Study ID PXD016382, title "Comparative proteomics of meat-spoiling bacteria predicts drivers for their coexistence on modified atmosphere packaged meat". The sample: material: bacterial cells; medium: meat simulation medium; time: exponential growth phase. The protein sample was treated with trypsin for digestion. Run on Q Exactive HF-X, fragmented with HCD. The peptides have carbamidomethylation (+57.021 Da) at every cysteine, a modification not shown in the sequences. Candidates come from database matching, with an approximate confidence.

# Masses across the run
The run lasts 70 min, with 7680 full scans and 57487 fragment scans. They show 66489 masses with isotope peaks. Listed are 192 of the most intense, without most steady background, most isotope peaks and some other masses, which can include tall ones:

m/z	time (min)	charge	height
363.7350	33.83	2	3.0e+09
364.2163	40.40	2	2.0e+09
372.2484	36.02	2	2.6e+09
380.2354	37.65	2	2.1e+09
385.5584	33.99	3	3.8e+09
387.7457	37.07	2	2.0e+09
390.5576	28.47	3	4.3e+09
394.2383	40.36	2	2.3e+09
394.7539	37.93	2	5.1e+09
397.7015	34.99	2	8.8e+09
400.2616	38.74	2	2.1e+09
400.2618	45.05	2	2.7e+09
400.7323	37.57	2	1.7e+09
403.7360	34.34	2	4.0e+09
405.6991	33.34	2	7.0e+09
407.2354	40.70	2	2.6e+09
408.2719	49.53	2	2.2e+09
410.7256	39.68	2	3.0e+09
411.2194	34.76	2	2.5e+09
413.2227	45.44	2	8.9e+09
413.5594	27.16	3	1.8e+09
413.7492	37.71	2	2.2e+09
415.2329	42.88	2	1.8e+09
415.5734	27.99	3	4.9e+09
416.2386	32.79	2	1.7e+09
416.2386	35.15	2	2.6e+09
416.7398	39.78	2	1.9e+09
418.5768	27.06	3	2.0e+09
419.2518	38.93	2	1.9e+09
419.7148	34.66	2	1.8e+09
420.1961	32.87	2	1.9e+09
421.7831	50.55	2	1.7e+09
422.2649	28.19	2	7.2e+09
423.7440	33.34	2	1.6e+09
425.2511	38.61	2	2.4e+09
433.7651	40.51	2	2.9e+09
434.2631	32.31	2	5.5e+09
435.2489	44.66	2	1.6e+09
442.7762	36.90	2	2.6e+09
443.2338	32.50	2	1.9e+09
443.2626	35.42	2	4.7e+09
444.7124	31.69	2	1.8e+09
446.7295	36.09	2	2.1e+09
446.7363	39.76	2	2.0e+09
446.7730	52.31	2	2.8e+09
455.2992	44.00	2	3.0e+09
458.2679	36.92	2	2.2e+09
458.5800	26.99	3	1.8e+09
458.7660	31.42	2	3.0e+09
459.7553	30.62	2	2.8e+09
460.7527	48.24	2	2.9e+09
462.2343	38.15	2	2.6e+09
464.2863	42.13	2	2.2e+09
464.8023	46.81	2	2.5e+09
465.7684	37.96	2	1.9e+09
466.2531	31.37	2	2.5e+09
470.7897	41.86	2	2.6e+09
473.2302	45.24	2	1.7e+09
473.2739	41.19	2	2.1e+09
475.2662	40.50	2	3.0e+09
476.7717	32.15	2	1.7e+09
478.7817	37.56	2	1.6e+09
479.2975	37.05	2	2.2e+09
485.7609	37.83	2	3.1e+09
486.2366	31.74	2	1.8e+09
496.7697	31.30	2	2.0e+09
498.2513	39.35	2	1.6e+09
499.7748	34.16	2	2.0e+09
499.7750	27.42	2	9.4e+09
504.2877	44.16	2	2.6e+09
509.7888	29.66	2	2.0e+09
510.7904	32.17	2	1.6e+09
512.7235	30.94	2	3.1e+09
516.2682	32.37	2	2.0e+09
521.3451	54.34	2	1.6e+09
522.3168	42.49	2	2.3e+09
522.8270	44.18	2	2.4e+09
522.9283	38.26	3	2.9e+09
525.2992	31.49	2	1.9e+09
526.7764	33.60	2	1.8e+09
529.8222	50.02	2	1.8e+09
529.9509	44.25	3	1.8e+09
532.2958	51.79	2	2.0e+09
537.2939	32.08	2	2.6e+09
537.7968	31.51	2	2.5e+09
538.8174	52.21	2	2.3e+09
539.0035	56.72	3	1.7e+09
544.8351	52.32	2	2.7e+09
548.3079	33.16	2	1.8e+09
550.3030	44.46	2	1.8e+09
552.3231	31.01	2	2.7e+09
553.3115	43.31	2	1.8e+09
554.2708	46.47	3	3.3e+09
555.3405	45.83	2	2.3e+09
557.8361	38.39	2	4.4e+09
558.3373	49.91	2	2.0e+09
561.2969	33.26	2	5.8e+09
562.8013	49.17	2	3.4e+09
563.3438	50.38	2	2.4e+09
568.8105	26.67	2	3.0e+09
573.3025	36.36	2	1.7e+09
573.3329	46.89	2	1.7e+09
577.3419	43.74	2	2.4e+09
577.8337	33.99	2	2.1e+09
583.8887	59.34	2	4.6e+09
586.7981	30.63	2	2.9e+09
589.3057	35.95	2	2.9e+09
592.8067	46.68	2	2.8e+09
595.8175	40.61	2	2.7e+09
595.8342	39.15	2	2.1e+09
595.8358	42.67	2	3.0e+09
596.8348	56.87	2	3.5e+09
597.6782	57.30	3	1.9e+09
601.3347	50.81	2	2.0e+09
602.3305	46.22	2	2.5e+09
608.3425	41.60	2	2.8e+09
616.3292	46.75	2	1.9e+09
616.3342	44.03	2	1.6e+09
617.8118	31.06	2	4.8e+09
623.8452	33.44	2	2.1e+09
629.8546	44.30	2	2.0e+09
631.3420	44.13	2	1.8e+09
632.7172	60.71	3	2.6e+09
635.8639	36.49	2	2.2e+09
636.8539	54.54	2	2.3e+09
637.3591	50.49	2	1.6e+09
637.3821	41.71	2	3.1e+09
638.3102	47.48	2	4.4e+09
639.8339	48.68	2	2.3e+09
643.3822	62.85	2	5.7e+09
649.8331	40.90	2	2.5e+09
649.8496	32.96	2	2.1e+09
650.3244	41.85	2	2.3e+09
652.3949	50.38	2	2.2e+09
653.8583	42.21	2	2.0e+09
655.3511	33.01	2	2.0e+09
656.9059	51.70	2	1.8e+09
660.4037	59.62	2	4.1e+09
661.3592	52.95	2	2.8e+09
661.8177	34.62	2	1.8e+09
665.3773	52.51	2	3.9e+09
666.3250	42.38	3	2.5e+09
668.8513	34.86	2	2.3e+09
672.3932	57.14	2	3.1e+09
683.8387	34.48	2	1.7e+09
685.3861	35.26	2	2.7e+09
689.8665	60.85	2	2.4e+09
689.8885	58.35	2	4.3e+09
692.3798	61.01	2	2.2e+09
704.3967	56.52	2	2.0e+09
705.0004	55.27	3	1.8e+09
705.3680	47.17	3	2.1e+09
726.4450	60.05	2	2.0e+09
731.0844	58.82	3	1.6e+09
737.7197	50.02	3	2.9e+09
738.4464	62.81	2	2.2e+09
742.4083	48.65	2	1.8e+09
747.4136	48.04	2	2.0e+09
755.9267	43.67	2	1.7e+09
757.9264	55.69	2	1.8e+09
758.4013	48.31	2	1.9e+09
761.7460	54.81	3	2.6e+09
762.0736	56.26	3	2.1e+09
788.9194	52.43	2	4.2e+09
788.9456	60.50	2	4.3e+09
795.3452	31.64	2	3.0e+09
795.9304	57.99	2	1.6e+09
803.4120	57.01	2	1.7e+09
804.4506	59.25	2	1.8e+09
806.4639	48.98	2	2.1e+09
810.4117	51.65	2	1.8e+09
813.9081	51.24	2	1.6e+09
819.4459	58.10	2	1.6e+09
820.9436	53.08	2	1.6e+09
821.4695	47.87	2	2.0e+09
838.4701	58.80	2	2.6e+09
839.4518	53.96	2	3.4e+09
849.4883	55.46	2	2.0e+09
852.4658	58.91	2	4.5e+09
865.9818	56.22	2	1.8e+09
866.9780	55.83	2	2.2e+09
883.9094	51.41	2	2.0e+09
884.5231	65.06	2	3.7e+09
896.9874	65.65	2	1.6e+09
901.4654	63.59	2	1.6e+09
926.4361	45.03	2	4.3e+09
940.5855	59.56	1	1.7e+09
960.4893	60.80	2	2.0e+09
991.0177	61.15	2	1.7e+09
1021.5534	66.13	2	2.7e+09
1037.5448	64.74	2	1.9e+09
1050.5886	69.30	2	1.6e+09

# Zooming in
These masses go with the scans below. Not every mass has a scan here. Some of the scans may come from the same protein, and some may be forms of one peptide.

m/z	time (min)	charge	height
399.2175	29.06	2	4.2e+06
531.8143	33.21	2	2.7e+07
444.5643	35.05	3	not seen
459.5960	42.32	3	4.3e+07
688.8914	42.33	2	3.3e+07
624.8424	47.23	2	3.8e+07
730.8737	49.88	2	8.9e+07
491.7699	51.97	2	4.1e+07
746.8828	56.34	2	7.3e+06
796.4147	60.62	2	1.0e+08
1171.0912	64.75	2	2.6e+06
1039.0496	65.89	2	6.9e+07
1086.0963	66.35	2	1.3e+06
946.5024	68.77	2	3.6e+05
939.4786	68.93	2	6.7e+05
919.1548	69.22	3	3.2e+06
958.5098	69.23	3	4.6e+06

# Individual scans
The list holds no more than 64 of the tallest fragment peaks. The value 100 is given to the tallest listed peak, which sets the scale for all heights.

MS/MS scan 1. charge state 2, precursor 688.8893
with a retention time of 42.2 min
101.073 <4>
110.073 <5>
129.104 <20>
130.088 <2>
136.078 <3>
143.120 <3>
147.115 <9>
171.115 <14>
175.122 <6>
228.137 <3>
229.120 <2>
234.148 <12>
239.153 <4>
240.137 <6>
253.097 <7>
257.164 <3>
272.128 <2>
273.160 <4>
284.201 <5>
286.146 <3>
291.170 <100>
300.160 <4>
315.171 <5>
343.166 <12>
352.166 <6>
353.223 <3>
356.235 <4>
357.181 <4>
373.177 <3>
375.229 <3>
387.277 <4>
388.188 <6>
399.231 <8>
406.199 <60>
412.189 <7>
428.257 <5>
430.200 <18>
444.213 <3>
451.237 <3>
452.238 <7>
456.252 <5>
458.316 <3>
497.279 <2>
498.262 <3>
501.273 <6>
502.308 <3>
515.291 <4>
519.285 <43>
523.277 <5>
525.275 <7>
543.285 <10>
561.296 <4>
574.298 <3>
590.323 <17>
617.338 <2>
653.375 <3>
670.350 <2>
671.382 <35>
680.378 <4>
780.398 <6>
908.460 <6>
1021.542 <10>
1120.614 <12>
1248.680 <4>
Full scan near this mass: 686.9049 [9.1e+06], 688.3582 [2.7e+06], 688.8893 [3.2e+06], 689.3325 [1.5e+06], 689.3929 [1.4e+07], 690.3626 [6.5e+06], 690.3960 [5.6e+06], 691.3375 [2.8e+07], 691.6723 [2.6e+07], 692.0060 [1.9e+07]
Best match: KQVLQYDDVLR (prob. 0.90)
From: Protein translocase subunit SecA (secA, A0A1D2LTI2)
Peaks accounted for:
101.073 <4> [immonium Q]
110.073 <5> [?]
129.104 <20> [?]
130.088 <2> [?]
136.078 <3> [immonium Y]
143.120 <3> [?]
147.115 <9> [?]
171.115 <14> [?]
175.122 <6> [y1]
228.137 <3> [?]
229.120 <2> [?]
234.148 <12> [?]
239.153 <4> [b2-H2O]
240.137 <6> [b2-NH3]
253.097 <7> [?]
257.164 <3> [b2]
272.128 <2> [?]
273.160 <4> [?]
284.201 <5> [?]
286.146 <3> [?]
291.170 <100> [?]
300.160 <4> [y5-H2O^2]
315.171 <5> [?]
343.166 <12> [?]
352.166 <6> [?]
353.223 <3> [?]
356.235 <4> [b3]
357.181 <4> [?]
373.177 <3> [?]
375.229 <3> [?]
387.277 <4> [y3]
388.188 <6> [?]
399.231 <8> [?]
406.199 <60> [?]
412.189 <7> [?]
428.257 <5> [?]
430.200 <18> [?]
444.213 <3> [?]
451.237 <3> [?]
452.238 <7> [?]
456.252 <5> [?]
458.316 <3> [?]
497.279 <2> [?]
498.262 <3> [?]
501.273 <6> [?]
502.308 <3> [y4]
515.291 <4> [?]
519.285 <43> [?]
523.277 <5> [?]
525.275 <7> [?]
543.285 <10> [?]
561.296 <4> [?]
574.298 <3> [?]
590.323 <17> [?]
617.338 <2> [y5]
653.375 <3> [?]
670.350 <2> [?]
671.382 <35> [?]
680.378 <4> [precursor-NH3^2]
780.398 <6> [y6]
908.460 <6> [y7]
1021.542 <10> [y8]
1120.614 <12> [y9]
1248.680 <4> [y10]

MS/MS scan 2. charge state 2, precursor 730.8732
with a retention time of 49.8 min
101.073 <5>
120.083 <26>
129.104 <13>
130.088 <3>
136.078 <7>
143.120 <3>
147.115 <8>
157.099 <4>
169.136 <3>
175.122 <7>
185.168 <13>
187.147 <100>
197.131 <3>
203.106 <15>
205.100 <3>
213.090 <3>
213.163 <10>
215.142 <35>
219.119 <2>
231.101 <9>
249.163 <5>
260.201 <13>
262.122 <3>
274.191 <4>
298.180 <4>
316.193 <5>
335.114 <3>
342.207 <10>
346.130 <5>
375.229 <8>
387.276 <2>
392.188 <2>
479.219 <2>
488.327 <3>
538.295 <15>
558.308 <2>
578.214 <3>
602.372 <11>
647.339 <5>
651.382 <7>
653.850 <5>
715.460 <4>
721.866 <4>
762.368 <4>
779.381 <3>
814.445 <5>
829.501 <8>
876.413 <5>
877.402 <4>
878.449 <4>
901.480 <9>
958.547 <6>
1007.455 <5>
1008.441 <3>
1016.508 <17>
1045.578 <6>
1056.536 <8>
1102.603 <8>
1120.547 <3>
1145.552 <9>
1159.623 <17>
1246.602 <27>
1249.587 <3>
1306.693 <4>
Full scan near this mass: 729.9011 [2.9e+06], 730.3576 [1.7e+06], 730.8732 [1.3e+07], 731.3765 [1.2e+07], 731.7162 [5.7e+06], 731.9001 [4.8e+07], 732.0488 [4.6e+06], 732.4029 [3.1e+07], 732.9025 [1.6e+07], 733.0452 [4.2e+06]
Best match: TLTEDSYIYDLK (prob. 0.99)
From: Protein translocase subunit SecA (secA, A0A1D2LTI2)
Peaks accounted for:
101.073 <5> [?]
120.083 <26> [?]
129.104 <13> [y1-H2O]
130.088 <3> [y1-NH3]
136.078 <7> [immonium Y]
143.120 <3> [?]
147.115 <8> [y1]
157.099 <4> [?]
169.136 <3> [?]
175.122 <7> [?]
185.168 <13> [?]
187.147 <100> [a2]
197.131 <3> [b2-H2O]
203.106 <15> [internal TE-CO]
205.100 <3> [?]
213.090 <3> [internal TE-H2O]
213.163 <10> [?]
215.142 <35> [b2]
219.119 <2> [?]
231.101 <9> [internal TE]
249.163 <5> [?]
260.201 <13> [y2]
262.122 <3> [?]
274.191 <4> [?]
298.180 <4> [b3-H2O]
316.193 <5> [b3]
335.114 <3> [?]
342.207 <10> [?]
346.130 <5> [internal TED]
375.229 <8> [y3]
387.276 <2> [?]
392.188 <2> [internal IYD]
479.219 <2> [internal DSYI]
488.327 <3> [?]
538.295 <15> [y4]
558.308 <2> [?]
578.214 <3> [?]
602.372 <11> [?]
647.339 <5> [?]
651.382 <7> [y5]
653.850 <5> [?]
715.460 <4> [?]
721.866 <4> [precursor-H2O^2]
762.368 <4> [?]
779.381 <3> [?]
814.445 <5> [y6]
829.501 <8> [?]
876.413 <5> [?]
877.402 <4> [?]
878.449 <4> [?]
901.480 <9> [y7]
958.547 <6> [?]
1007.455 <5> [?]
1008.441 <3> [?]
1016.508 <17> [y8]
1045.578 <6> [?]
1056.536 <8> [?]
1102.603 <8> [?]
1120.547 <3> [?]
1145.552 <9> [y9]
1159.623 <17> [?]
1246.602 <27> [y10]
1249.587 <3> [?]
1306.693 <4> [?]

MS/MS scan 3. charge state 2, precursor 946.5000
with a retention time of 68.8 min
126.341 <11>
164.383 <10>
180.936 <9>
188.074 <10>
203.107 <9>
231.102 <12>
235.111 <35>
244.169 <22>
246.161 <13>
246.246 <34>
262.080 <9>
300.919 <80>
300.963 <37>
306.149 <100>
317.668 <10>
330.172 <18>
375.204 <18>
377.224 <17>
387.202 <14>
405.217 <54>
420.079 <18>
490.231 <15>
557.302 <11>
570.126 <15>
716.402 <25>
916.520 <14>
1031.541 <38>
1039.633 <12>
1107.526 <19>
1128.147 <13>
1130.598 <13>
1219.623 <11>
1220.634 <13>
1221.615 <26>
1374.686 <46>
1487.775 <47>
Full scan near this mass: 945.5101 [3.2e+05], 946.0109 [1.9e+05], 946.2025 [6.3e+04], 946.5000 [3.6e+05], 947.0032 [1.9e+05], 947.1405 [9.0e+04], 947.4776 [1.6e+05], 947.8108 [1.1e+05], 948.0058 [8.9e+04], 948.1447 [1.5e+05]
Best match: SFAVIDEVDSILIDEAR (prob. 0.99)
From: Protein translocase subunit SecA (secA, A0A1D2LTI2)
Peaks accounted for:
126.341 <11> [?]
164.383 <10> [?]
180.936 <9> [?]
188.074 <10> [?]
203.107 <9> [?]
231.102 <12> [?]
235.111 <35> [b2]
244.169 <22> [?]
246.161 <13> [y2]
246.246 <34> [?]
262.080 <9> [?]
300.919 <80> [?]
300.963 <37> [?]
306.149 <100> [b3]
317.668 <10> [?]
330.172 <18> [?]
375.204 <18> [y3]
377.224 <17> [a4]
387.202 <14> [b4-H2O]
405.217 <54> [b4]
420.079 <18> [?]
490.231 <15> [y4]
557.302 <11> [y10-NH3^2]
570.126 <15> [?]
716.402 <25> [y6]
916.520 <14> [y8]
1031.541 <38> [y9]
1039.633 <12> [?]
1107.526 <19> [?]
1128.147 <13> [?]
1130.598 <13> [y10]
1219.623 <11> [?]
1220.634 <13> [?]
1221.615 <26> [?]
1374.686 <46> [y12]
1487.775 <47> [y13]

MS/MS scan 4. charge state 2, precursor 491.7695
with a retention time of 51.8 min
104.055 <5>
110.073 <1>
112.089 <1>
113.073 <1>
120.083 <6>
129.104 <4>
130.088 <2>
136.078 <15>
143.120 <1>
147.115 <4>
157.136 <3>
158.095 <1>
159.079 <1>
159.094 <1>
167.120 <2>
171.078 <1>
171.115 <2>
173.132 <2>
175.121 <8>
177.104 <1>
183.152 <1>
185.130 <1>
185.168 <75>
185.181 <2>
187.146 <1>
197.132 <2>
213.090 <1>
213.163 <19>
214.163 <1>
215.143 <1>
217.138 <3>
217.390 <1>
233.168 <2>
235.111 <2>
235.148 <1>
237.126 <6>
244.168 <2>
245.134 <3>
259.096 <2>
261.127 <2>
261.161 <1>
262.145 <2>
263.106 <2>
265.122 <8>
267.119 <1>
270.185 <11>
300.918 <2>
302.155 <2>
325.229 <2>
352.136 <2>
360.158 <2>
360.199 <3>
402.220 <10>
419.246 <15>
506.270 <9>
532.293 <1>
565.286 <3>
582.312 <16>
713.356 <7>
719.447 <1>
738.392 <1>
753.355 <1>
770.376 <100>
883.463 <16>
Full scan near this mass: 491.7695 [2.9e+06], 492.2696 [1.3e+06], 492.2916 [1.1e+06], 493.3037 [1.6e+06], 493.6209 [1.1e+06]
Best match: VLGMYPFR (prob. 0.99)
From: Protein translocase subunit SecA (secA, A0A1D2LTI2)
Peaks accounted for:
104.055 <5> [immonium M]
110.073 <1> [?]
112.089 <1> [immonium R-NH3]
113.073 <1> [?]
120.083 <6> [immonium F]
129.104 <4> [?]
130.088 <2> [?]
136.078 <15> [immonium Y]
143.120 <1> [internal LG-CO]
147.115 <4> [?]
157.136 <3> [?]
158.095 <1> [y1-NH3]
159.079 <1> [?]
159.094 <1> [?]
167.120 <2> [?]
171.078 <1> [?]
171.115 <2> [internal LG]
173.132 <2> [?]
175.121 <8> [y1]
177.104 <1> [?]
183.152 <1> [?]
185.130 <1> [?]
185.168 <75> [a2]
185.181 <2> [?]
187.146 <1> [?]
197.132 <2> [?]
213.090 <1> [?]
213.163 <19> [b2]
214.163 <1> [?]
215.143 <1> [?]
217.138 <3> [internal PF-CO]
217.390 <1> [?]
233.168 <2> [?]
235.111 <2> [?]
235.148 <1> [?]
237.126 <6> [?]
244.168 <2> [?]
245.134 <3> [internal PF]
259.096 <2> [?]
261.127 <2> [internal YP]
261.161 <1> [?]
262.145 <2> [?]
263.106 <2> [?]
265.122 <8> [?]
267.119 <1> [?]
270.185 <11> [b3]
300.918 <2> [?]
302.155 <2> [internal LGM]
325.229 <2> [?]
352.136 <2> [internal GMY]
360.158 <2> [?]
360.199 <3> [?]
402.220 <10> [y3-NH3]
419.246 <15> [y3]
506.270 <9> [?]
532.293 <1> [?]
565.286 <3> [y4-NH3]
582.312 <16> [y4]
713.356 <7> [y5]
719.447 <1> [?]
738.392 <1> [?]
753.355 <1> [y6-NH3]
770.376 <100> [y6]
883.463 <16> [y7]

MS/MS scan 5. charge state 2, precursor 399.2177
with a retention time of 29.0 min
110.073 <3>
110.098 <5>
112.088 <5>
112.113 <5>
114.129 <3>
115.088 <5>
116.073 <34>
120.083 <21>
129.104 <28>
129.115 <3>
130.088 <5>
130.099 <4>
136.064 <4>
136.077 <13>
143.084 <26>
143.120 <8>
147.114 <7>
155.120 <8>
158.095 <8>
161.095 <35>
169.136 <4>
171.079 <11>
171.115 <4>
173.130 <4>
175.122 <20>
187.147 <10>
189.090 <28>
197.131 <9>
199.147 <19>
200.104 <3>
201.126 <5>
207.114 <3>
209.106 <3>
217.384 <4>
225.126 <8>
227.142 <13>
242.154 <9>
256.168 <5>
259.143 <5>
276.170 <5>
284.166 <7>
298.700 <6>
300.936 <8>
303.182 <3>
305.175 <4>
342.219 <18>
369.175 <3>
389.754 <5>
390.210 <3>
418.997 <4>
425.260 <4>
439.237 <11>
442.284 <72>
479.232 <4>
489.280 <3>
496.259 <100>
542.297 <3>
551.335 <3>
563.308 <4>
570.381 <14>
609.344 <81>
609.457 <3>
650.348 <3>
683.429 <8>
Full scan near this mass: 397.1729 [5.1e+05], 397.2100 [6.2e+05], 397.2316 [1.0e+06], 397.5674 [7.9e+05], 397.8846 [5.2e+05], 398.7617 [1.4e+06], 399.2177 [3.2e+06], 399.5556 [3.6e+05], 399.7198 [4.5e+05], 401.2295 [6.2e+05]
Best match: STLGYTR (prob. 0.99)
From: Protein translocase subunit SecA (secA, A0A1D2LTI2)
Peaks accounted for:
110.073 <3> [?]
110.098 <5> [?]
112.088 <5> [immonium R-NH3]
112.113 <5> [?]
114.129 <3> [?]
115.088 <5> [?]
116.073 <34> [?]
120.083 <21> [?]
129.104 <28> [?]
129.115 <3> [immonium R]
130.088 <5> [?]
130.099 <4> [?]
136.064 <4> [?]
136.077 <13> [immonium Y]
143.084 <26> [?]
143.120 <8> [internal LG-CO]
147.114 <7> [?]
155.120 <8> [?]
158.095 <8> [y1-NH3]
161.095 <35> [a2]
169.136 <4> [?]
171.079 <11> [b2-H2O]
171.115 <4> [internal LG]
173.130 <4> [?]
175.122 <20> [y1]
187.147 <10> [?]
189.090 <28> [b2]
197.131 <9> [?]
199.147 <19> [?]
200.104 <3> [?]
201.126 <5> [?]
207.114 <3> [?]
209.106 <3> [?]
217.384 <4> [?]
225.126 <8> [?]
227.142 <13> [?]
242.154 <9> [?]
256.168 <5> [?]
259.143 <5> [y2-NH3]
276.170 <5> [y2]
284.166 <7> [b3-H2O]
298.700 <6> [?]
300.936 <8> [?]
303.182 <3> [?]
305.175 <4> [y5^2]
342.219 <18> [?]
369.175 <3> [?]
389.754 <5> [?]
390.210 <3> [precursor-H2O^2]
418.997 <4> [?]
425.260 <4> [?]
439.237 <11> [y3]
442.284 <72> [?]
479.232 <4> [y4-NH3]
489.280 <3> [?]
496.259 <100> [y4]
542.297 <3> [?]
551.335 <3> [?]
563.308 <4> [?]
570.381 <14> [?]
609.344 <81> [y5]
609.457 <3> [?]
650.348 <3> [?]
683.429 <8> [?]

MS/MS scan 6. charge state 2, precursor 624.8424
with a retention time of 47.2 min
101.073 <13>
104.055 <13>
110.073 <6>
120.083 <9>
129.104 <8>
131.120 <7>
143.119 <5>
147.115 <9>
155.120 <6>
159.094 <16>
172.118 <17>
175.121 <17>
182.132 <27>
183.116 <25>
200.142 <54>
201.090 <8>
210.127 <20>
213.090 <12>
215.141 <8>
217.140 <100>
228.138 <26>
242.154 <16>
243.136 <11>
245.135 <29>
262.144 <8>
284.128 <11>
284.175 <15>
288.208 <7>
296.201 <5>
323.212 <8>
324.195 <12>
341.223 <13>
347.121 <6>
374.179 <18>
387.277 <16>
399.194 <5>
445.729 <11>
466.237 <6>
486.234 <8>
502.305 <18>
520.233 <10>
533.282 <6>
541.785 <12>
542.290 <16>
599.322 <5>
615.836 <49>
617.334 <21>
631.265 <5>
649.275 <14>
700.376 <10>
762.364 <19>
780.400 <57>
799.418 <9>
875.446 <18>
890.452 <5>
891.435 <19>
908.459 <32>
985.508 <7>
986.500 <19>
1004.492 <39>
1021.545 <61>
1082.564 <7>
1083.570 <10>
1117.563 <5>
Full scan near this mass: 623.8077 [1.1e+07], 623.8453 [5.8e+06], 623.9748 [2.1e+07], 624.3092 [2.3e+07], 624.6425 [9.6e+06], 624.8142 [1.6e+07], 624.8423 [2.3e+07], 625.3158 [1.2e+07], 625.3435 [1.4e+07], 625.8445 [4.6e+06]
Relative to scan 1, the neutral mass is about 128.09 Da lighter. The peaks in common include scan 1's y1, y3, y4, y5, y6, y7 and y8. Shifted by that mass: that scan's b3 to 228.138 (b2 here).
Best match: QVLQYDDVLR (prob. 0.99)
From: Protein translocase subunit SecA (secA, A0A1D2LTI2)
Peaks accounted for:
101.073 <13> [a1]
104.055 <13> [?]
110.073 <6> [?]
120.083 <9> [?]
129.104 <8> [?]
131.120 <7> [?]
143.119 <5> [?]
147.115 <9> [?]
155.120 <6> [?]
159.094 <16> [?]
172.118 <17> [?]
175.121 <17> [y1]
182.132 <27> [?]
183.116 <25> [?]
200.142 <54> [a2]
201.090 <8> [?]
210.127 <20> [b2-H2O]
213.090 <12> [?]
215.141 <8> [?]
217.140 <100> [?]
228.138 <26> [b2]
242.154 <16> [internal LQ]
243.136 <11> [?]
245.135 <29> [?]
262.144 <8> [?]
284.128 <11> [?]
284.175 <15> [?]
288.208 <7> [y2]
296.201 <5> [?]
323.212 <8> [b3-H2O]
324.195 <12> [b3-NH3]
341.223 <13> [b3]
347.121 <6> [?]
374.179 <18> [?]
387.277 <16> [y3]
399.194 <5> [?]
445.729 <11> [y7-H2O^2]
466.237 <6> [?]
486.234 <8> [?]
502.305 <18> [y4]
520.233 <10> [?]
533.282 <6> [?]
541.785 <12> [?]
542.290 <16> [?]
599.322 <5> [y5-H2O]
615.836 <49> [precursor-H2O^2]
617.334 <21> [y5]
631.265 <5> [?]
649.275 <14> [?]
700.376 <10> [?]
762.364 <19> [?]
780.400 <57> [y6]
799.418 <9> [?]
875.446 <18> [?]
890.452 <5> [y7-H2O]
891.435 <19> [y7-NH3]
908.459 <32> [y7]
985.508 <7> [?]
986.500 <19> [?]
1004.492 <39> [?]
1021.545 <61> [y8]
1082.564 <7> [?]
1083.570 <10> [?]
1117.563 <5> [?]
Probably co-isolated: MIELIEDEEK (2+), giving y1 at 147.115 | b2 at 245.135 | b3 at 374.179 | y4 at 520.233 | y5 at 649.275 | y6 at 762.364 | y7 at 875.446 | y8 at 1004.492

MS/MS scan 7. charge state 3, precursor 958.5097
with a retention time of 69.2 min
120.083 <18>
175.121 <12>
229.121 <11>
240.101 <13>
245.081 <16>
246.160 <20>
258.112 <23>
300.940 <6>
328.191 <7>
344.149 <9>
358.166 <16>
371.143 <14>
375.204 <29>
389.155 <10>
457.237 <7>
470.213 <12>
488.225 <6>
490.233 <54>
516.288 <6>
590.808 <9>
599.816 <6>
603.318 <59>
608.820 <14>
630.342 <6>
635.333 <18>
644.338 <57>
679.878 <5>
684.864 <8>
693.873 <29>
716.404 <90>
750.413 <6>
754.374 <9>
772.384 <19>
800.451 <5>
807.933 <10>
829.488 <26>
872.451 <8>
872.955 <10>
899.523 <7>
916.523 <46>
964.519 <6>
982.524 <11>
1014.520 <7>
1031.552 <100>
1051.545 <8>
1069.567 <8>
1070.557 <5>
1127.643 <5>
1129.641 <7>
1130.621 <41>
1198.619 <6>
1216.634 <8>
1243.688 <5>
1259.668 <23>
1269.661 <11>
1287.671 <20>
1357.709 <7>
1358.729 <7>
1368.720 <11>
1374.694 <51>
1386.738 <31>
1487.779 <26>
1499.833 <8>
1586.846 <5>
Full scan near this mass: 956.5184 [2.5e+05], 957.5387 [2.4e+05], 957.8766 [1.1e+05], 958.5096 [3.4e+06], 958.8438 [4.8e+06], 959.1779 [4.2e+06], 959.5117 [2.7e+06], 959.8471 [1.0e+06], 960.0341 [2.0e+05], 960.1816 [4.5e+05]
Against scan 3, this peptide measures about 981.52 Da heavier. The peaks in common include that scan's y3, y4, y6, y8, y9, y10, y12 and y13. Moved by the same mass: scan 3's b2 to 1216.634 (b10 here), b3 to 1287.671 (b11 here), b4 to 1386.738 (b12 here).
Best match: EQMVQRPLSFAVIDEVDSILIDEAR (prob. 0.99)
From: Protein translocase subunit SecA (secA, A0A1D2LTI2)
Peaks accounted for:
120.083 <18> [immonium F]
175.121 <12> [y1]
229.121 <11> [internal ID]
240.101 <13> [b2-H2O]
245.081 <16> [internal DE]
246.160 <20> [y2]
258.112 <23> [b2]
300.940 <6> [?]
328.191 <7> [internal VID]
344.149 <9> [internal DEV]
358.166 <16> [internal IDE]
371.143 <14> [b3-H2O]
375.204 <29> [y3]
389.155 <10> [b3]
457.237 <7> [internal VIDE]
470.213 <12> [b4-H2O]
488.225 <6> [b4]
490.233 <54> [y4]
516.288 <6> [internal PLSFA]
590.808 <9> [?]
599.816 <6> [b10-H2O^2]
603.318 <59> [y5]
608.820 <14> [b10^2]
630.342 <6> [y11^2]
635.333 <18> [b11-H2O^2]
644.338 <57> [b11^2]
679.878 <5> [?]
684.864 <8> [b12-H2O^2]
693.873 <29> [b12^2]
716.404 <90> [y6]
750.413 <6> [b13^2]
754.374 <9> [b6-H2O]
772.384 <19> [b6]
800.451 <5> [?]
807.933 <10> [b14^2]
829.488 <26> [y7]
872.451 <8> [b15^2]
872.955 <10> [b15^2 M+1]
899.523 <7> [?]
916.523 <46> [y8]
964.519 <6> [b8-H2O]
982.524 <11> [b8]
1014.520 <7> [y9-NH3]
1031.552 <100> [y9]
1051.545 <8> [b9-H2O]
1069.567 <8> [b9]
1070.557 <5> [b19-H2O^2]
1127.643 <5> [?]
1129.641 <7> [?]
1130.621 <41> [y10]
1198.619 <6> [b10-H2O]
1216.634 <8> [b10]
1243.688 <5> [?]
1259.668 <23> [y11]
1269.661 <11> [b11-H2O]
1287.671 <20> [b11]
1357.709 <7> [?]
1358.729 <7> [?]
1368.720 <11> [b12-H2O]
1374.694 <51> [y12]
1386.738 <31> [b12]
1487.779 <26> [y13]
1499.833 <8> [b13]
1586.846 <5> [y14]

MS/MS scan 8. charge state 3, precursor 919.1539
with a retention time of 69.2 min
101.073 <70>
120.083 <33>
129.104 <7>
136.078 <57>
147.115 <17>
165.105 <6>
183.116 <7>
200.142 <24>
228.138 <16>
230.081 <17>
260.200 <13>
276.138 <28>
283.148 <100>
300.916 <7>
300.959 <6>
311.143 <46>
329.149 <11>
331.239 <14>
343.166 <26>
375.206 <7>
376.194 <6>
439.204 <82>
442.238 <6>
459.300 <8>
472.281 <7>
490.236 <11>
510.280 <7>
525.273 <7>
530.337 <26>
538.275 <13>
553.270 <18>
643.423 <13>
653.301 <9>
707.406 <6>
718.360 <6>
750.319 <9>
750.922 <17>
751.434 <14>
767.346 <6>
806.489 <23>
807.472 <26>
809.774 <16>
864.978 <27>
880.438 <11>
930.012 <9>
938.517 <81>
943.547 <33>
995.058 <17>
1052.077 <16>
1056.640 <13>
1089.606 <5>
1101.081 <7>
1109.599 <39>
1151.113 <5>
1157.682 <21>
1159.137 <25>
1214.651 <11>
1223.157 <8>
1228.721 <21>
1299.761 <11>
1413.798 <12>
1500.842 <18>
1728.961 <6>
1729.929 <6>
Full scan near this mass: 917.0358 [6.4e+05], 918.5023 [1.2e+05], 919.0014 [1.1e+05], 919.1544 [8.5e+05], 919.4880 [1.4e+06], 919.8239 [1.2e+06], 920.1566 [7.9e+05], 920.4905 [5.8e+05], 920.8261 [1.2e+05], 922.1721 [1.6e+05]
Best match: YFQVDNIFDLSNAATLHYIAQALK (prob. 0.99)
From: Protein translocase subunit SecA (secA, A0A1D2LTI2)
Peaks accounted for:
101.073 <70> [immonium Q]
120.083 <33> [immonium F]
129.104 <7> [y1-H2O]
136.078 <57> [immonium Y]
147.115 <17> [y1]
165.105 <6> [?]
183.116 <7> [?]
200.142 <24> [internal QV-CO]
228.138 <16> [internal QV]
230.081 <17> [internal DN]
260.200 <13> [y2]
276.138 <28> [internal FQ]
283.148 <100> [a2]
300.916 <7> [?]
300.959 <6> [?]
311.143 <46> [b2]
329.149 <11> [internal VDN]
331.239 <14> [y3]
343.166 <26> [internal QVD]
375.206 <7> [internal FQV]
376.194 <6> [internal IFD]
439.204 <82> [b3]
442.238 <6> [internal VDNI]
459.300 <8> [y4]
472.281 <7> [y8^2]
490.236 <11> [internal FQVD]
510.280 <7> [a4]
525.273 <7> [?]
530.337 <26> [y5]
538.275 <13> [b4]
553.270 <18> [?]
643.423 <13> [y6]
653.301 <9> [b5]
707.406 <6> [y13^2]
718.360 <6> [?]
750.319 <9> [b6-NH3]
750.922 <17> [y14^2]
751.434 <14> [?]
767.346 <6> [b6]
806.489 <23> [y7]
807.472 <26> [y15^2]
809.774 <16> [?]
864.978 <27> [y16^2]
880.438 <11> [b7]
930.012 <9> [y17-NH3^2]
938.517 <81> [y17^2]
943.547 <33> [y8]
995.058 <17> [y18^2]
1052.077 <16> [y19^2]
1056.640 <13> [y9]
1089.606 <5> [?]
1101.081 <7> [y20-NH3^2]
1109.599 <39> [y20^2]
1151.113 <5> [?]
1157.682 <21> [y10]
1159.137 <25> [y21^2]
1214.651 <11> [y22-NH3^2]
1223.157 <8> [y22^2]
1228.721 <21> [y11]
1299.761 <11> [y12]
1413.798 <12> [y13]
1500.842 <18> [y14]
1728.961 <6> [y16]
1729.929 <6> [?]

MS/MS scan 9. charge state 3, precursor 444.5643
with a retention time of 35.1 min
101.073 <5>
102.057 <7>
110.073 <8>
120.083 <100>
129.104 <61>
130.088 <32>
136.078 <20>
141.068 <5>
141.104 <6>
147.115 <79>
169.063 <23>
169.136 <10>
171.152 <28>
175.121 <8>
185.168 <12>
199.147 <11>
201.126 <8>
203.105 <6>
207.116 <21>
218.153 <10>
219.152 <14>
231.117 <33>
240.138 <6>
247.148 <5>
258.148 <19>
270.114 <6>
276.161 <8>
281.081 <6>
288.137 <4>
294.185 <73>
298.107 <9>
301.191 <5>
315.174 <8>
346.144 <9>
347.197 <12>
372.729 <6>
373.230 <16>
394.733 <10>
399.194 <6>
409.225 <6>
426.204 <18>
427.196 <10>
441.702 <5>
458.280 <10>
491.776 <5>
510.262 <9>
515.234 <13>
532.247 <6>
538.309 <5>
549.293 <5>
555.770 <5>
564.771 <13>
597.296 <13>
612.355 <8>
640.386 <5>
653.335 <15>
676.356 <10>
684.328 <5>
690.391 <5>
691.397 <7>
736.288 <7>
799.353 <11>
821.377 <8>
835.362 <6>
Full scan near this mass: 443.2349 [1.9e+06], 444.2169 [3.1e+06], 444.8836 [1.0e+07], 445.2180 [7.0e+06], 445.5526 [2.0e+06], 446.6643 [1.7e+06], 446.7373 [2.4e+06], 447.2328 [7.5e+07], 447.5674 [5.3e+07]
Best match: FSDGLHQSLEAK (prob. 0.90)
From: Protein translocase subunit SecA (secA, A0A1D2LTI2)
Peaks accounted for:
101.073 <5> [immonium Q]
102.057 <7> [immonium E]
110.073 <8> [immonium H]
120.083 <100> [immonium F]
129.104 <61> [y1-H2O]
130.088 <32> [y1-NH3]
136.078 <20> [?]
141.068 <5> [?]
141.104 <6> [?]
147.115 <79> [y1]
169.063 <23> [?]
169.136 <10> [?]
171.152 <28> [?]
175.121 <8> [?]
185.168 <12> [?]
199.147 <11> [?]
201.126 <8> [y2-NH3]
203.105 <6> [?]
207.116 <21> [a2]
218.153 <10> [y2]
219.152 <14> [?]
231.117 <33> [?]
240.138 <6> [?]
247.148 <5> [?]
258.148 <19> [?]
270.114 <6> [?]
276.161 <8> [?]
281.081 <6> [?]
288.137 <4> [?]
294.185 <73> [?]
298.107 <9> [?]
301.191 <5> [?]
315.174 <8> [?]
346.144 <9> [?]
347.197 <12> [y3]
372.729 <6> [?]
373.230 <16> [?]
394.733 <10> [?]
399.194 <6> [?]
409.225 <6> [?]
426.204 <18> [?]
427.196 <10> [?]
441.702 <5> [?]
458.280 <10> [?]
491.776 <5> [y9^2]
510.262 <9> [?]
515.234 <13> [?]
532.247 <6> [?]
538.309 <5> [?]
549.293 <5> [y10^2]
555.770 <5> [?]
564.771 <13> [?]
597.296 <13> [?]
612.355 <8> [?]
640.386 <5> [?]
653.335 <15> [?]
676.356 <10> [?]
684.328 <5> [?]
690.391 <5> [?]
691.397 <7> [?]
736.288 <7> [?]
799.353 <11> [?]
821.377 <8> [?]
835.362 <6> [?]

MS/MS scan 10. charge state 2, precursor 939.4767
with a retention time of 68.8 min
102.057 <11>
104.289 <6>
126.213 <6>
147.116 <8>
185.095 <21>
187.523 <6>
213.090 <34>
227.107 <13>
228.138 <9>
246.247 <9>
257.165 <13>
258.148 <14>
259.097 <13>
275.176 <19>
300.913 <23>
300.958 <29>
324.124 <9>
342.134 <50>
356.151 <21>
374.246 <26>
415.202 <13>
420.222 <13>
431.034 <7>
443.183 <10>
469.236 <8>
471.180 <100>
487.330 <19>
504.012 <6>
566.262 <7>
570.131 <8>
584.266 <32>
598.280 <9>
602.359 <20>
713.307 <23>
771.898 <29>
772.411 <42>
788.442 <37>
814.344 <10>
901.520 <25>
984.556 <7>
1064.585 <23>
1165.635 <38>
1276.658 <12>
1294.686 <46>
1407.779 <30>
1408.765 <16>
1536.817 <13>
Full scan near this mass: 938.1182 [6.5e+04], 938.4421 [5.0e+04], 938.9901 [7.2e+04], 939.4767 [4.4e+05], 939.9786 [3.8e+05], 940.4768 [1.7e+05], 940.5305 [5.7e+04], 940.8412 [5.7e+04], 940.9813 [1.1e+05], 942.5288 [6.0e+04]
Best match: DPEEIETYIWDIVQK (prob. 0.99)
From: Protein translocase subunit SecA (secA, A0A1D2LTI2)
Peaks accounted for:
102.057 <11> [immonium E]
104.289 <6> [?]
126.213 <6> [?]
147.116 <8> [y1]
185.095 <21> [a2]
187.523 <6> [?]
213.090 <34> [b2]
227.107 <13> [internal PE]
228.138 <9> [internal VQ]
246.247 <9> [?]
257.165 <13> [y2-H2O]
258.148 <14> [y2-NH3]
259.097 <13> [internal EE]
275.176 <19> [y2]
300.913 <23> [?]
300.958 <29> [?]
324.124 <9> [b3-H2O]
342.134 <50> [b3]
356.151 <21> [internal PEE]
374.246 <26> [y3]
415.202 <13> [internal IWD]
420.222 <13> [?]
431.034 <7> [?]
443.183 <10> [a4]
469.236 <8> [internal PEEI]
471.180 <100> [b4]
487.330 <19> [y4]
504.012 <6> [?]
566.262 <7> [?]
570.131 <8> [?]
584.266 <32> [b5]
598.280 <9> [internal PEEIE]
602.359 <20> [y5]
713.307 <23> [b6]
771.898 <29> [?]
772.411 <42> [?]
788.442 <37> [y6]
814.344 <10> [?]
901.520 <25> [y7]
984.556 <7> [?]
1064.585 <23> [y8]
1165.635 <38> [y9]
1276.658 <12> [y10-H2O]
1294.686 <46> [y10]
1407.779 <30> [y11]
1408.765 <16> [?]
1536.817 <13> [y12]

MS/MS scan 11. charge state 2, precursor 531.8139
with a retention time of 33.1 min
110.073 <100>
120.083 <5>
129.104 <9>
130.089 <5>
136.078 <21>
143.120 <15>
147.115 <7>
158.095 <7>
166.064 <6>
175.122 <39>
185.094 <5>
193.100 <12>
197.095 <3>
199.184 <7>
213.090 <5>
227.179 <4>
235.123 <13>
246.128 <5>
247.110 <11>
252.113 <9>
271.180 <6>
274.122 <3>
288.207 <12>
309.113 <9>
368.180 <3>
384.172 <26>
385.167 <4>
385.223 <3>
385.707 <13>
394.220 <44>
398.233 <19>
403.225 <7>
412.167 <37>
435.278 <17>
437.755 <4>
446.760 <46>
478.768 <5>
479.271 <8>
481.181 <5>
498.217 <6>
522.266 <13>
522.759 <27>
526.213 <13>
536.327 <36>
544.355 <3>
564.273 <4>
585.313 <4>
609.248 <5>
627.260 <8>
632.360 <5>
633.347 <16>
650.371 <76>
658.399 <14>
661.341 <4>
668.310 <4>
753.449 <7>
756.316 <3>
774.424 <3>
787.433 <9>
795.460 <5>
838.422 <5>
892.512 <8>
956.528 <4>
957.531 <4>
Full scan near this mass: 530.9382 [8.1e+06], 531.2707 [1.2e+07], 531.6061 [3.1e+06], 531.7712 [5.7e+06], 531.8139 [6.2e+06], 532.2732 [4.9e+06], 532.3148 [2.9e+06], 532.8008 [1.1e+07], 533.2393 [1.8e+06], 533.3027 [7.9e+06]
Best match: GIPHNVLNAK (prob. 0.98)
From: Protein translocase subunit SecA (secA, A0A1D2LTI2)
Peaks accounted for:
110.073 <100> [immonium H]
120.083 <5> [?]
129.104 <9> [y1-H2O]
130.089 <5> [y1-NH3]
136.078 <21> [?]
143.120 <15> [a2]
147.115 <7> [y1]
158.095 <7> [?]
166.064 <6> [?]
175.122 <39> [?]
185.094 <5> [?]
193.100 <12> [?]
197.095 <3> [?]
199.184 <7> [?]
213.090 <5> [?]
227.179 <4> [?]
235.123 <13> [?]
246.128 <5> [?]
247.110 <11> [?]
252.113 <9> [?]
271.180 <6> [?]
274.122 <3> [?]
288.207 <12> [?]
309.113 <9> [?]
368.180 <3> [?]
384.172 <26> [?]
385.167 <4> [?]
385.223 <3> [?]
385.707 <13> [?]
394.220 <44> [?]
398.233 <19> [y7^2]
403.225 <7> [?]
412.167 <37> [?]
435.278 <17> [?]
437.755 <4> [?]
446.760 <46> [y8^2]
478.768 <5> [?]
479.271 <8> [?]
481.181 <5> [?]
498.217 <6> [?]
522.266 <13> [?]
522.759 <27> [?]
526.213 <13> [?]
536.327 <36> [?]
544.355 <3> [y5]
564.273 <4> [?]
585.313 <4> [?]
609.248 <5> [?]
627.260 <8> [?]
632.360 <5> [?]
633.347 <16> [?]
650.371 <76> [?]
658.399 <14> [y6]
661.341 <4> [?]
668.310 <4> [?]
753.449 <7> [?]
756.316 <3> [?]
774.424 <3> [?]
787.433 <9> [?]
795.460 <5> [y7]
838.422 <5> [?]
892.512 <8> [y8]
956.528 <4> [?]
957.531 <4> [?]

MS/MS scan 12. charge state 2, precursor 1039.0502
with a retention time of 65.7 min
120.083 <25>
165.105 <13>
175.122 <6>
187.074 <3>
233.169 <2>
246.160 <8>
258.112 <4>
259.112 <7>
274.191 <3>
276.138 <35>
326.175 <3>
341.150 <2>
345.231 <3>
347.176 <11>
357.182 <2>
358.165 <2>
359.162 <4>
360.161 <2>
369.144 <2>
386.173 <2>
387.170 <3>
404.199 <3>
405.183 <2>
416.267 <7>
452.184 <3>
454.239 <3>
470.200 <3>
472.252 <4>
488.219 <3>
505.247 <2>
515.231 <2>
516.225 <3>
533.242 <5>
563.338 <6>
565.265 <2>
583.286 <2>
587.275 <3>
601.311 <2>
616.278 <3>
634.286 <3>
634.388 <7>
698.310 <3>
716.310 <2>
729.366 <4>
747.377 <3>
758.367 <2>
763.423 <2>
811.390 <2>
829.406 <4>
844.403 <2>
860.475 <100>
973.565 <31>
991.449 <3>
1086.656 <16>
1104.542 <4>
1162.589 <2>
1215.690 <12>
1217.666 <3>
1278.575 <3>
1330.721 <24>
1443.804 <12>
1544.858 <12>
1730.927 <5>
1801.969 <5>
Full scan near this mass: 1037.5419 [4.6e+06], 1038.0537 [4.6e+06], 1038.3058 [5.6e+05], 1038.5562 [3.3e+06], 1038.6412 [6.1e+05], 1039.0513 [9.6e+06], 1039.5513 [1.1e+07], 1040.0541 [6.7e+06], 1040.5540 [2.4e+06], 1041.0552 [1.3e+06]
Best match: FQAGETLDELLPEAFAVAR (prob. 0.99)
From: Protein translocase subunit SecA (secA, A0A1D2LTI2)
Peaks accounted for:
120.083 <25> [immonium F]
165.105 <13> [?]
175.122 <6> [y1]
187.074 <3> [internal GE]
233.169 <2> [?]
246.160 <8> [y2]
258.112 <4> [internal AGE]
259.112 <7> [b2-NH3]
274.191 <3> [?]
276.138 <35> [b2]
326.175 <3> [?]
341.150 <2> [?]
345.231 <3> [y3]
347.176 <11> [b3]
357.182 <2> [?]
358.165 <2> [internal LDE]
359.162 <4> [internal AGET]
360.161 <2> [?]
369.144 <2> [?]
386.173 <2> [internal QAGE]
387.170 <3> [b4-NH3]
404.199 <3> [b4]
405.183 <2> [?]
416.267 <7> [y4]
452.184 <3> [?]
454.239 <3> [?]
470.200 <3> [?]
472.252 <4> [?]
488.219 <3> [?]
505.247 <2> [a5]
515.231 <2> [b5-H2O]
516.225 <3> [?]
533.242 <5> [b5]
563.338 <6> [y5]
565.265 <2> [?]
583.286 <2> [?]
587.275 <3> [?]
601.311 <2> [?]
616.278 <3> [b6-H2O]
634.286 <3> [b6]
634.388 <7> [?]
698.310 <3> [?]
716.310 <2> [?]
729.366 <4> [b7-H2O]
747.377 <3> [b7]
758.367 <2> [?]
763.423 <2> [y7]
811.390 <2> [?]
829.406 <4> [?]
844.403 <2> [b8-H2O]
860.475 <100> [y8]
973.565 <31> [y9]
991.449 <3> [b9]
1086.656 <16> [y10]
1104.542 <4> [b10]
1162.589 <2> [?]
1215.690 <12> [y11]
1217.666 <3> [?]
1278.575 <3> [?]
1330.721 <24> [y12]
1443.804 <12> [y13]
1544.858 <12> [y14]
1730.927 <5> [y16]
1801.969 <5> [y17]

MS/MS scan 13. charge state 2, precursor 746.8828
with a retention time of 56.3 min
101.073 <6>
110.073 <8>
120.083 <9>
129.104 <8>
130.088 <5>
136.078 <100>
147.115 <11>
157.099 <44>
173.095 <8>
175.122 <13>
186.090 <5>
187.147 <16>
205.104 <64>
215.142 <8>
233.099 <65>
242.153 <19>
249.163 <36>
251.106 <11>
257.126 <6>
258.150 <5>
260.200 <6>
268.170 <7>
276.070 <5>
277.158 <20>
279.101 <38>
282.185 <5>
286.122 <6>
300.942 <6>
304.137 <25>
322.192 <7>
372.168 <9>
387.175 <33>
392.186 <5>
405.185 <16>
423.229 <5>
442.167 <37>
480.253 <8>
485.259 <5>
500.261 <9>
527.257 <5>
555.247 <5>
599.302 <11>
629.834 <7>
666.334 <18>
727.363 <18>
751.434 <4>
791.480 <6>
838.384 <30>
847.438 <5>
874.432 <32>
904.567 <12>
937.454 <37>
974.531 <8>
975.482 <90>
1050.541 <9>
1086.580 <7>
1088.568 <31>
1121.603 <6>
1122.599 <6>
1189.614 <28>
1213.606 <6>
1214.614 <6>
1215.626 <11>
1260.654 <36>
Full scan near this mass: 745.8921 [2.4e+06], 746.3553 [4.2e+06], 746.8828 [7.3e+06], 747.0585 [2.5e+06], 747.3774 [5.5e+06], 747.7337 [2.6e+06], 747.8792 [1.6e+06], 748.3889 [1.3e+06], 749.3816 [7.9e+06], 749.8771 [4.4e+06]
Best match: TMATITFQNYFR (prob. 0.90)
From: Protein translocase subunit SecA (secA, A0A1D2LTI2)
Peaks accounted for:
101.073 <6> [immonium Q]
110.073 <8> [?]
120.083 <9> [immonium F]
129.104 <8> [?]
130.088 <5> [?]
136.078 <100> [immonium Y]
147.115 <11> [?]
157.099 <44> [?]
173.095 <8> [internal AT]
175.122 <13> [y1]
186.090 <5> [?]
187.147 <16> [internal TI-CO]
205.104 <64> [a2]
215.142 <8> [internal TI]
233.099 <65> [b2]
242.153 <19> [?]
249.163 <36> [?]
251.106 <11> [?]
257.126 <6> [?]
258.150 <5> [?]
260.200 <6> [?]
268.170 <7> [?]
276.070 <5> [?]
277.158 <20> [?]
279.101 <38> [?]
282.185 <5> [?]
286.122 <6> [?]
300.942 <6> [?]
304.137 <25> [b3]
322.192 <7> [y2]
372.168 <9> [?]
387.175 <33> [b4-H2O]
392.186 <5> [?]
405.185 <16> [b4]
423.229 <5> [?]
442.167 <37> [?]
480.253 <8> [?]
485.259 <5> [y3]
500.261 <9> [b5-H2O]
527.257 <5> [?]
555.247 <5> [?]
599.302 <11> [y4]
629.834 <7> [?]
666.334 <18> [?]
727.363 <18> [y5]
751.434 <4> [?]
791.480 <6> [?]
838.384 <30> [?]
847.438 <5> [?]
874.432 <32> [y6]
904.567 <12> [?]
937.454 <37> [?]
974.531 <8> [?]
975.482 <90> [y7]
1050.541 <9> [?]
1086.580 <7> [?]
1088.568 <31> [y8]
1121.603 <6> [?]
1122.599 <6> [?]
1189.614 <28> [y9]
1213.606 <6> [?]
1214.614 <6> [?]
1215.626 <11> [?]
1260.654 <36> [y10]

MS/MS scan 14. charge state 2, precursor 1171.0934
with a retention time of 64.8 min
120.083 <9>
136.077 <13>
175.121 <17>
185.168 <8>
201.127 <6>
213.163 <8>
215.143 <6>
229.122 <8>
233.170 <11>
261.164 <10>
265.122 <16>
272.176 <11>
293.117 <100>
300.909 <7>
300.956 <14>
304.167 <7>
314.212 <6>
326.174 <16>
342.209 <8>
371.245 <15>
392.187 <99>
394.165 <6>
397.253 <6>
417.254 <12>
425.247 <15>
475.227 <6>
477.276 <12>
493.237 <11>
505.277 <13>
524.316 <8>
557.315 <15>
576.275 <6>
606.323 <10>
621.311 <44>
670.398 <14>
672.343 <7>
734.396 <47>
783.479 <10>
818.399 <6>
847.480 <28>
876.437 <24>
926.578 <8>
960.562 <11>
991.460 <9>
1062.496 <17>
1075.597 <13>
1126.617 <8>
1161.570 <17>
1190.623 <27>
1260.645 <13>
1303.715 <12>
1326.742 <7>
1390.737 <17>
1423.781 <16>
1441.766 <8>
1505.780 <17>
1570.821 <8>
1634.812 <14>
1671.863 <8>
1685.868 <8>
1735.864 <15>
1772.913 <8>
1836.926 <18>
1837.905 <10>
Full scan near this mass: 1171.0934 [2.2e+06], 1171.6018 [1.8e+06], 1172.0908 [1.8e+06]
Best match: YEVITTEDSLDDIILGM(ox)IER (prob. 0.99)
From: Protein translocase subunit SecA (secA, A0A1D2LTI2)
Peaks accounted for:
120.083 <9> [?]
136.077 <13> [immonium Y]
175.121 <17> [y1]
185.168 <8> [internal VI-CO]
201.127 <6> [internal SL]
213.163 <8> [internal VI]
215.143 <6> [internal IT]
229.122 <8> [internal EV]
233.170 <11> [?]
261.164 <10> [?]
265.122 <16> [a2]
272.176 <11> [?]
293.117 <100> [b2]
300.909 <7> [?]
300.956 <14> [?]
304.167 <7> [y2]
314.212 <6> [internal VIT]
326.174 <16> [?]
342.209 <8> [internal EVI]
371.245 <15> [?]
392.187 <99> [b3]
394.165 <6> [?]
397.253 <6> [?]
417.254 <12> [y3]
425.247 <15> [?]
475.227 <6> [?]
477.276 <12> [a4]
493.237 <11> [?]
505.277 <13> [b4]
524.316 <8> [?]
557.315 <15> [y5-CH4SO]
576.275 <6> [?]
606.323 <10> [b5]
621.311 <44> [y5]
670.398 <14> [y6-CH4SO]
672.343 <7> [?]
734.396 <47> [y6]
783.479 <10> [y7-CH4SO]
818.399 <6> [b7-H2O]
847.480 <28> [y7]
876.437 <24> [?]
926.578 <8> [?]
960.562 <11> [y8]
991.460 <9> [?]
1062.496 <17> [?]
1075.597 <13> [y9]
1126.617 <8> [?]
1161.570 <17> [?]
1190.623 <27> [y10]
1260.645 <13> [?]
1303.715 <12> [y11]
1326.742 <7> [y12-CH4SO]
1390.737 <17> [y12]
1423.781 <16> [?]
1441.766 <8> [y13-CH4SO]
1505.780 <17> [y13]
1570.821 <8> [y14-CH4SO]
1634.812 <14> [y14]
1671.863 <8> [y15-CH4SO]
1685.868 <8> [?]
1735.864 <15> [y15]
1772.913 <8> [y16-CH4SO]
1836.926 <18> [y16]
1837.905 <10> [?]

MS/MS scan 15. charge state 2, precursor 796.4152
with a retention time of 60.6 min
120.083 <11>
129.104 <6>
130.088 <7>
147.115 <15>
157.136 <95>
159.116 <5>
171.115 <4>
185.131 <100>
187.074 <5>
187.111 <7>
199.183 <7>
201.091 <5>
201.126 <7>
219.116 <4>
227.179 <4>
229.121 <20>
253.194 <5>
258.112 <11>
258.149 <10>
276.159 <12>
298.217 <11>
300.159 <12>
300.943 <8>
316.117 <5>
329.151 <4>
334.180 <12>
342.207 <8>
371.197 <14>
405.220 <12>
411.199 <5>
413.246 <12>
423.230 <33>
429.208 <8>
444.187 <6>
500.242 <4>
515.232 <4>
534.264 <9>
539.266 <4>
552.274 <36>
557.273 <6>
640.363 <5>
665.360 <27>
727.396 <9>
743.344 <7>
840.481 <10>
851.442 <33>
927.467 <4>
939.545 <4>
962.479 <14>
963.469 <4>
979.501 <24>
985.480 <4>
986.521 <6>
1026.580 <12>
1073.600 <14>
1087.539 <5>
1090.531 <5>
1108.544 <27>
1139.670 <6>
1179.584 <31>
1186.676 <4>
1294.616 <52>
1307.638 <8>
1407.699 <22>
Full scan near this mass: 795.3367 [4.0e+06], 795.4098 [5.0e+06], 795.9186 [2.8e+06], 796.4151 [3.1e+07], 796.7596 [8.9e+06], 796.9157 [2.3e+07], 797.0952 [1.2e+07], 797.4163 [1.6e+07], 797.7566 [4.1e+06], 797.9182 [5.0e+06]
Best match: ALLDAEQWLEFEK (prob. 0.99)
From: Protein translocase subunit SecA (secA, A0A1D2LTI2)
Peaks accounted for:
120.083 <11> [immonium F]
129.104 <6> [y1-H2O]
130.088 <7> [y1-NH3]
147.115 <15> [y1]
157.136 <95> [a2]
159.116 <5> [?]
171.115 <4> [?]
185.131 <100> [b2]
187.074 <5> [internal DA]
187.111 <7> [?]
199.183 <7> [internal LL-CO]
201.091 <5> [internal AE]
201.126 <7> [internal LD-CO]
219.116 <4> [?]
227.179 <4> [internal LL]
229.121 <20> [internal LD]
253.194 <5> [?]
258.112 <11> [internal EQ]
258.149 <10> [y2-H2O]
276.159 <12> [y2]
298.217 <11> [b3]
300.159 <12> [internal LDA]
300.943 <8> [?]
316.117 <5> [internal DAE]
329.151 <4> [internal AEQ]
334.180 <12> [?]
342.207 <8> [internal LLD]
371.197 <14> [?]
405.220 <12> [y3-H2O]
411.199 <5> [?]
413.246 <12> [b4]
423.230 <33> [y3]
429.208 <8> [internal LDAE]
444.187 <6> [?]
500.242 <4> [?]
515.232 <4> [internal AEQW]
534.264 <9> [y4-H2O]
539.266 <4> [?]
552.274 <36> [y4]
557.273 <6> [?]
640.363 <5> [?]
665.360 <27> [y5]
727.396 <9> [?]
743.344 <7> [?]
840.481 <10> [?]
851.442 <33> [y6]
927.467 <4> [b8]
939.545 <4> [?]
962.479 <14> [y7-NH3]
963.469 <4> [?]
979.501 <24> [y7]
985.480 <4> [?]
986.521 <6> [?]
1026.580 <12> [?]
1073.600 <14> [?]
1087.539 <5> [?]
1090.531 <5> [y8-H2O]
1108.544 <27> [y8]
1139.670 <6> [?]
1179.584 <31> [y9]
1186.676 <4> [?]
1294.616 <52> [y10]
1307.638 <8> [?]
1407.699 <22> [y11]

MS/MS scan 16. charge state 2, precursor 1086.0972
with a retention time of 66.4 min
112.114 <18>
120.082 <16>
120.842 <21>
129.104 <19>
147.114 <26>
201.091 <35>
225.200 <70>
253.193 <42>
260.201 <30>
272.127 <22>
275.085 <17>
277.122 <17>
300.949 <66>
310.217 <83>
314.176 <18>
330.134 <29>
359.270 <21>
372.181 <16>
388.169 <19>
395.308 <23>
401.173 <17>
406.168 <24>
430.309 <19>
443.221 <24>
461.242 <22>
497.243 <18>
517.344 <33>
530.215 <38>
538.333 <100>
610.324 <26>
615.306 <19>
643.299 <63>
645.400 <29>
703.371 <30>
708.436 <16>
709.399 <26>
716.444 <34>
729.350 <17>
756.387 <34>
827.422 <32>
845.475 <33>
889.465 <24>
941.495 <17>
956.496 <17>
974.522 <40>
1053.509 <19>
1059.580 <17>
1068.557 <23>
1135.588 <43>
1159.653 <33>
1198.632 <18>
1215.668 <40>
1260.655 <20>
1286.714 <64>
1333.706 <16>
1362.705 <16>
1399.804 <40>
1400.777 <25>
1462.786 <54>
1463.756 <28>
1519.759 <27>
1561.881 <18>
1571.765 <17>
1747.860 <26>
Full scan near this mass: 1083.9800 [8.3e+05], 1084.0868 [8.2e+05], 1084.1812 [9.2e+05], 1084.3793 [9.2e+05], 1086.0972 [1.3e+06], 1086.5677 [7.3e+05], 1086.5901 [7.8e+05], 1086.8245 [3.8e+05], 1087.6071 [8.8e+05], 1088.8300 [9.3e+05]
Best match: no peptide assigned

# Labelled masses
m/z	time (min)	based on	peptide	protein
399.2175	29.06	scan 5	STLGYTR	secA
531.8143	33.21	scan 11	GIPHNVLNAK	secA
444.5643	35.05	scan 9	FSDGLHQSLEAK	secA
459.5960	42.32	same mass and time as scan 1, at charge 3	KQVLQYDDVLR	secA
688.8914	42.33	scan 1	KQVLQYDDVLR	secA
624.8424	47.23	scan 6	QVLQYDDVLR	secA
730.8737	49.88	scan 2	TLTEDSYIYDLK	secA
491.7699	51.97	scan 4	VLGMYPFR	secA
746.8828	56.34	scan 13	TMATITFQNYFR	secA
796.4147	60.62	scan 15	ALLDAEQWLEFEK	secA
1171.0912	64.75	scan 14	YEVITTEDSLDDIILGM(ox)IER	secA
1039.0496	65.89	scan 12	FQAGETLDELLPEAFAVAR	secA
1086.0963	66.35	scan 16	unlabelled	-
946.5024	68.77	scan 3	SFAVIDEVDSILIDEAR	secA
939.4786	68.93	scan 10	DPEEIETYIWDIVQK	secA
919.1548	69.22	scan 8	YFQVDNIFDLSNAATLHYIAQALK	secA
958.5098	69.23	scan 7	EQMVQRPLSFAVIDEVDSILIDEAR	secA

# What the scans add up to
- Scans 1, 2, 3, 4, 5, 6, 7, 8, 9, 10, 11, 12, 13, 14 and 15: 15 peptides of Protein translocase subunit SecA (secA, A0A1D2LTI2). These scans cover residues 52-70, 76-83, 194-218, 230-236, 243-254, 271-294, 328-339, 350-361, 452-461, 592-602, 613-632, 678-692 and 699-711 of its 836 residues.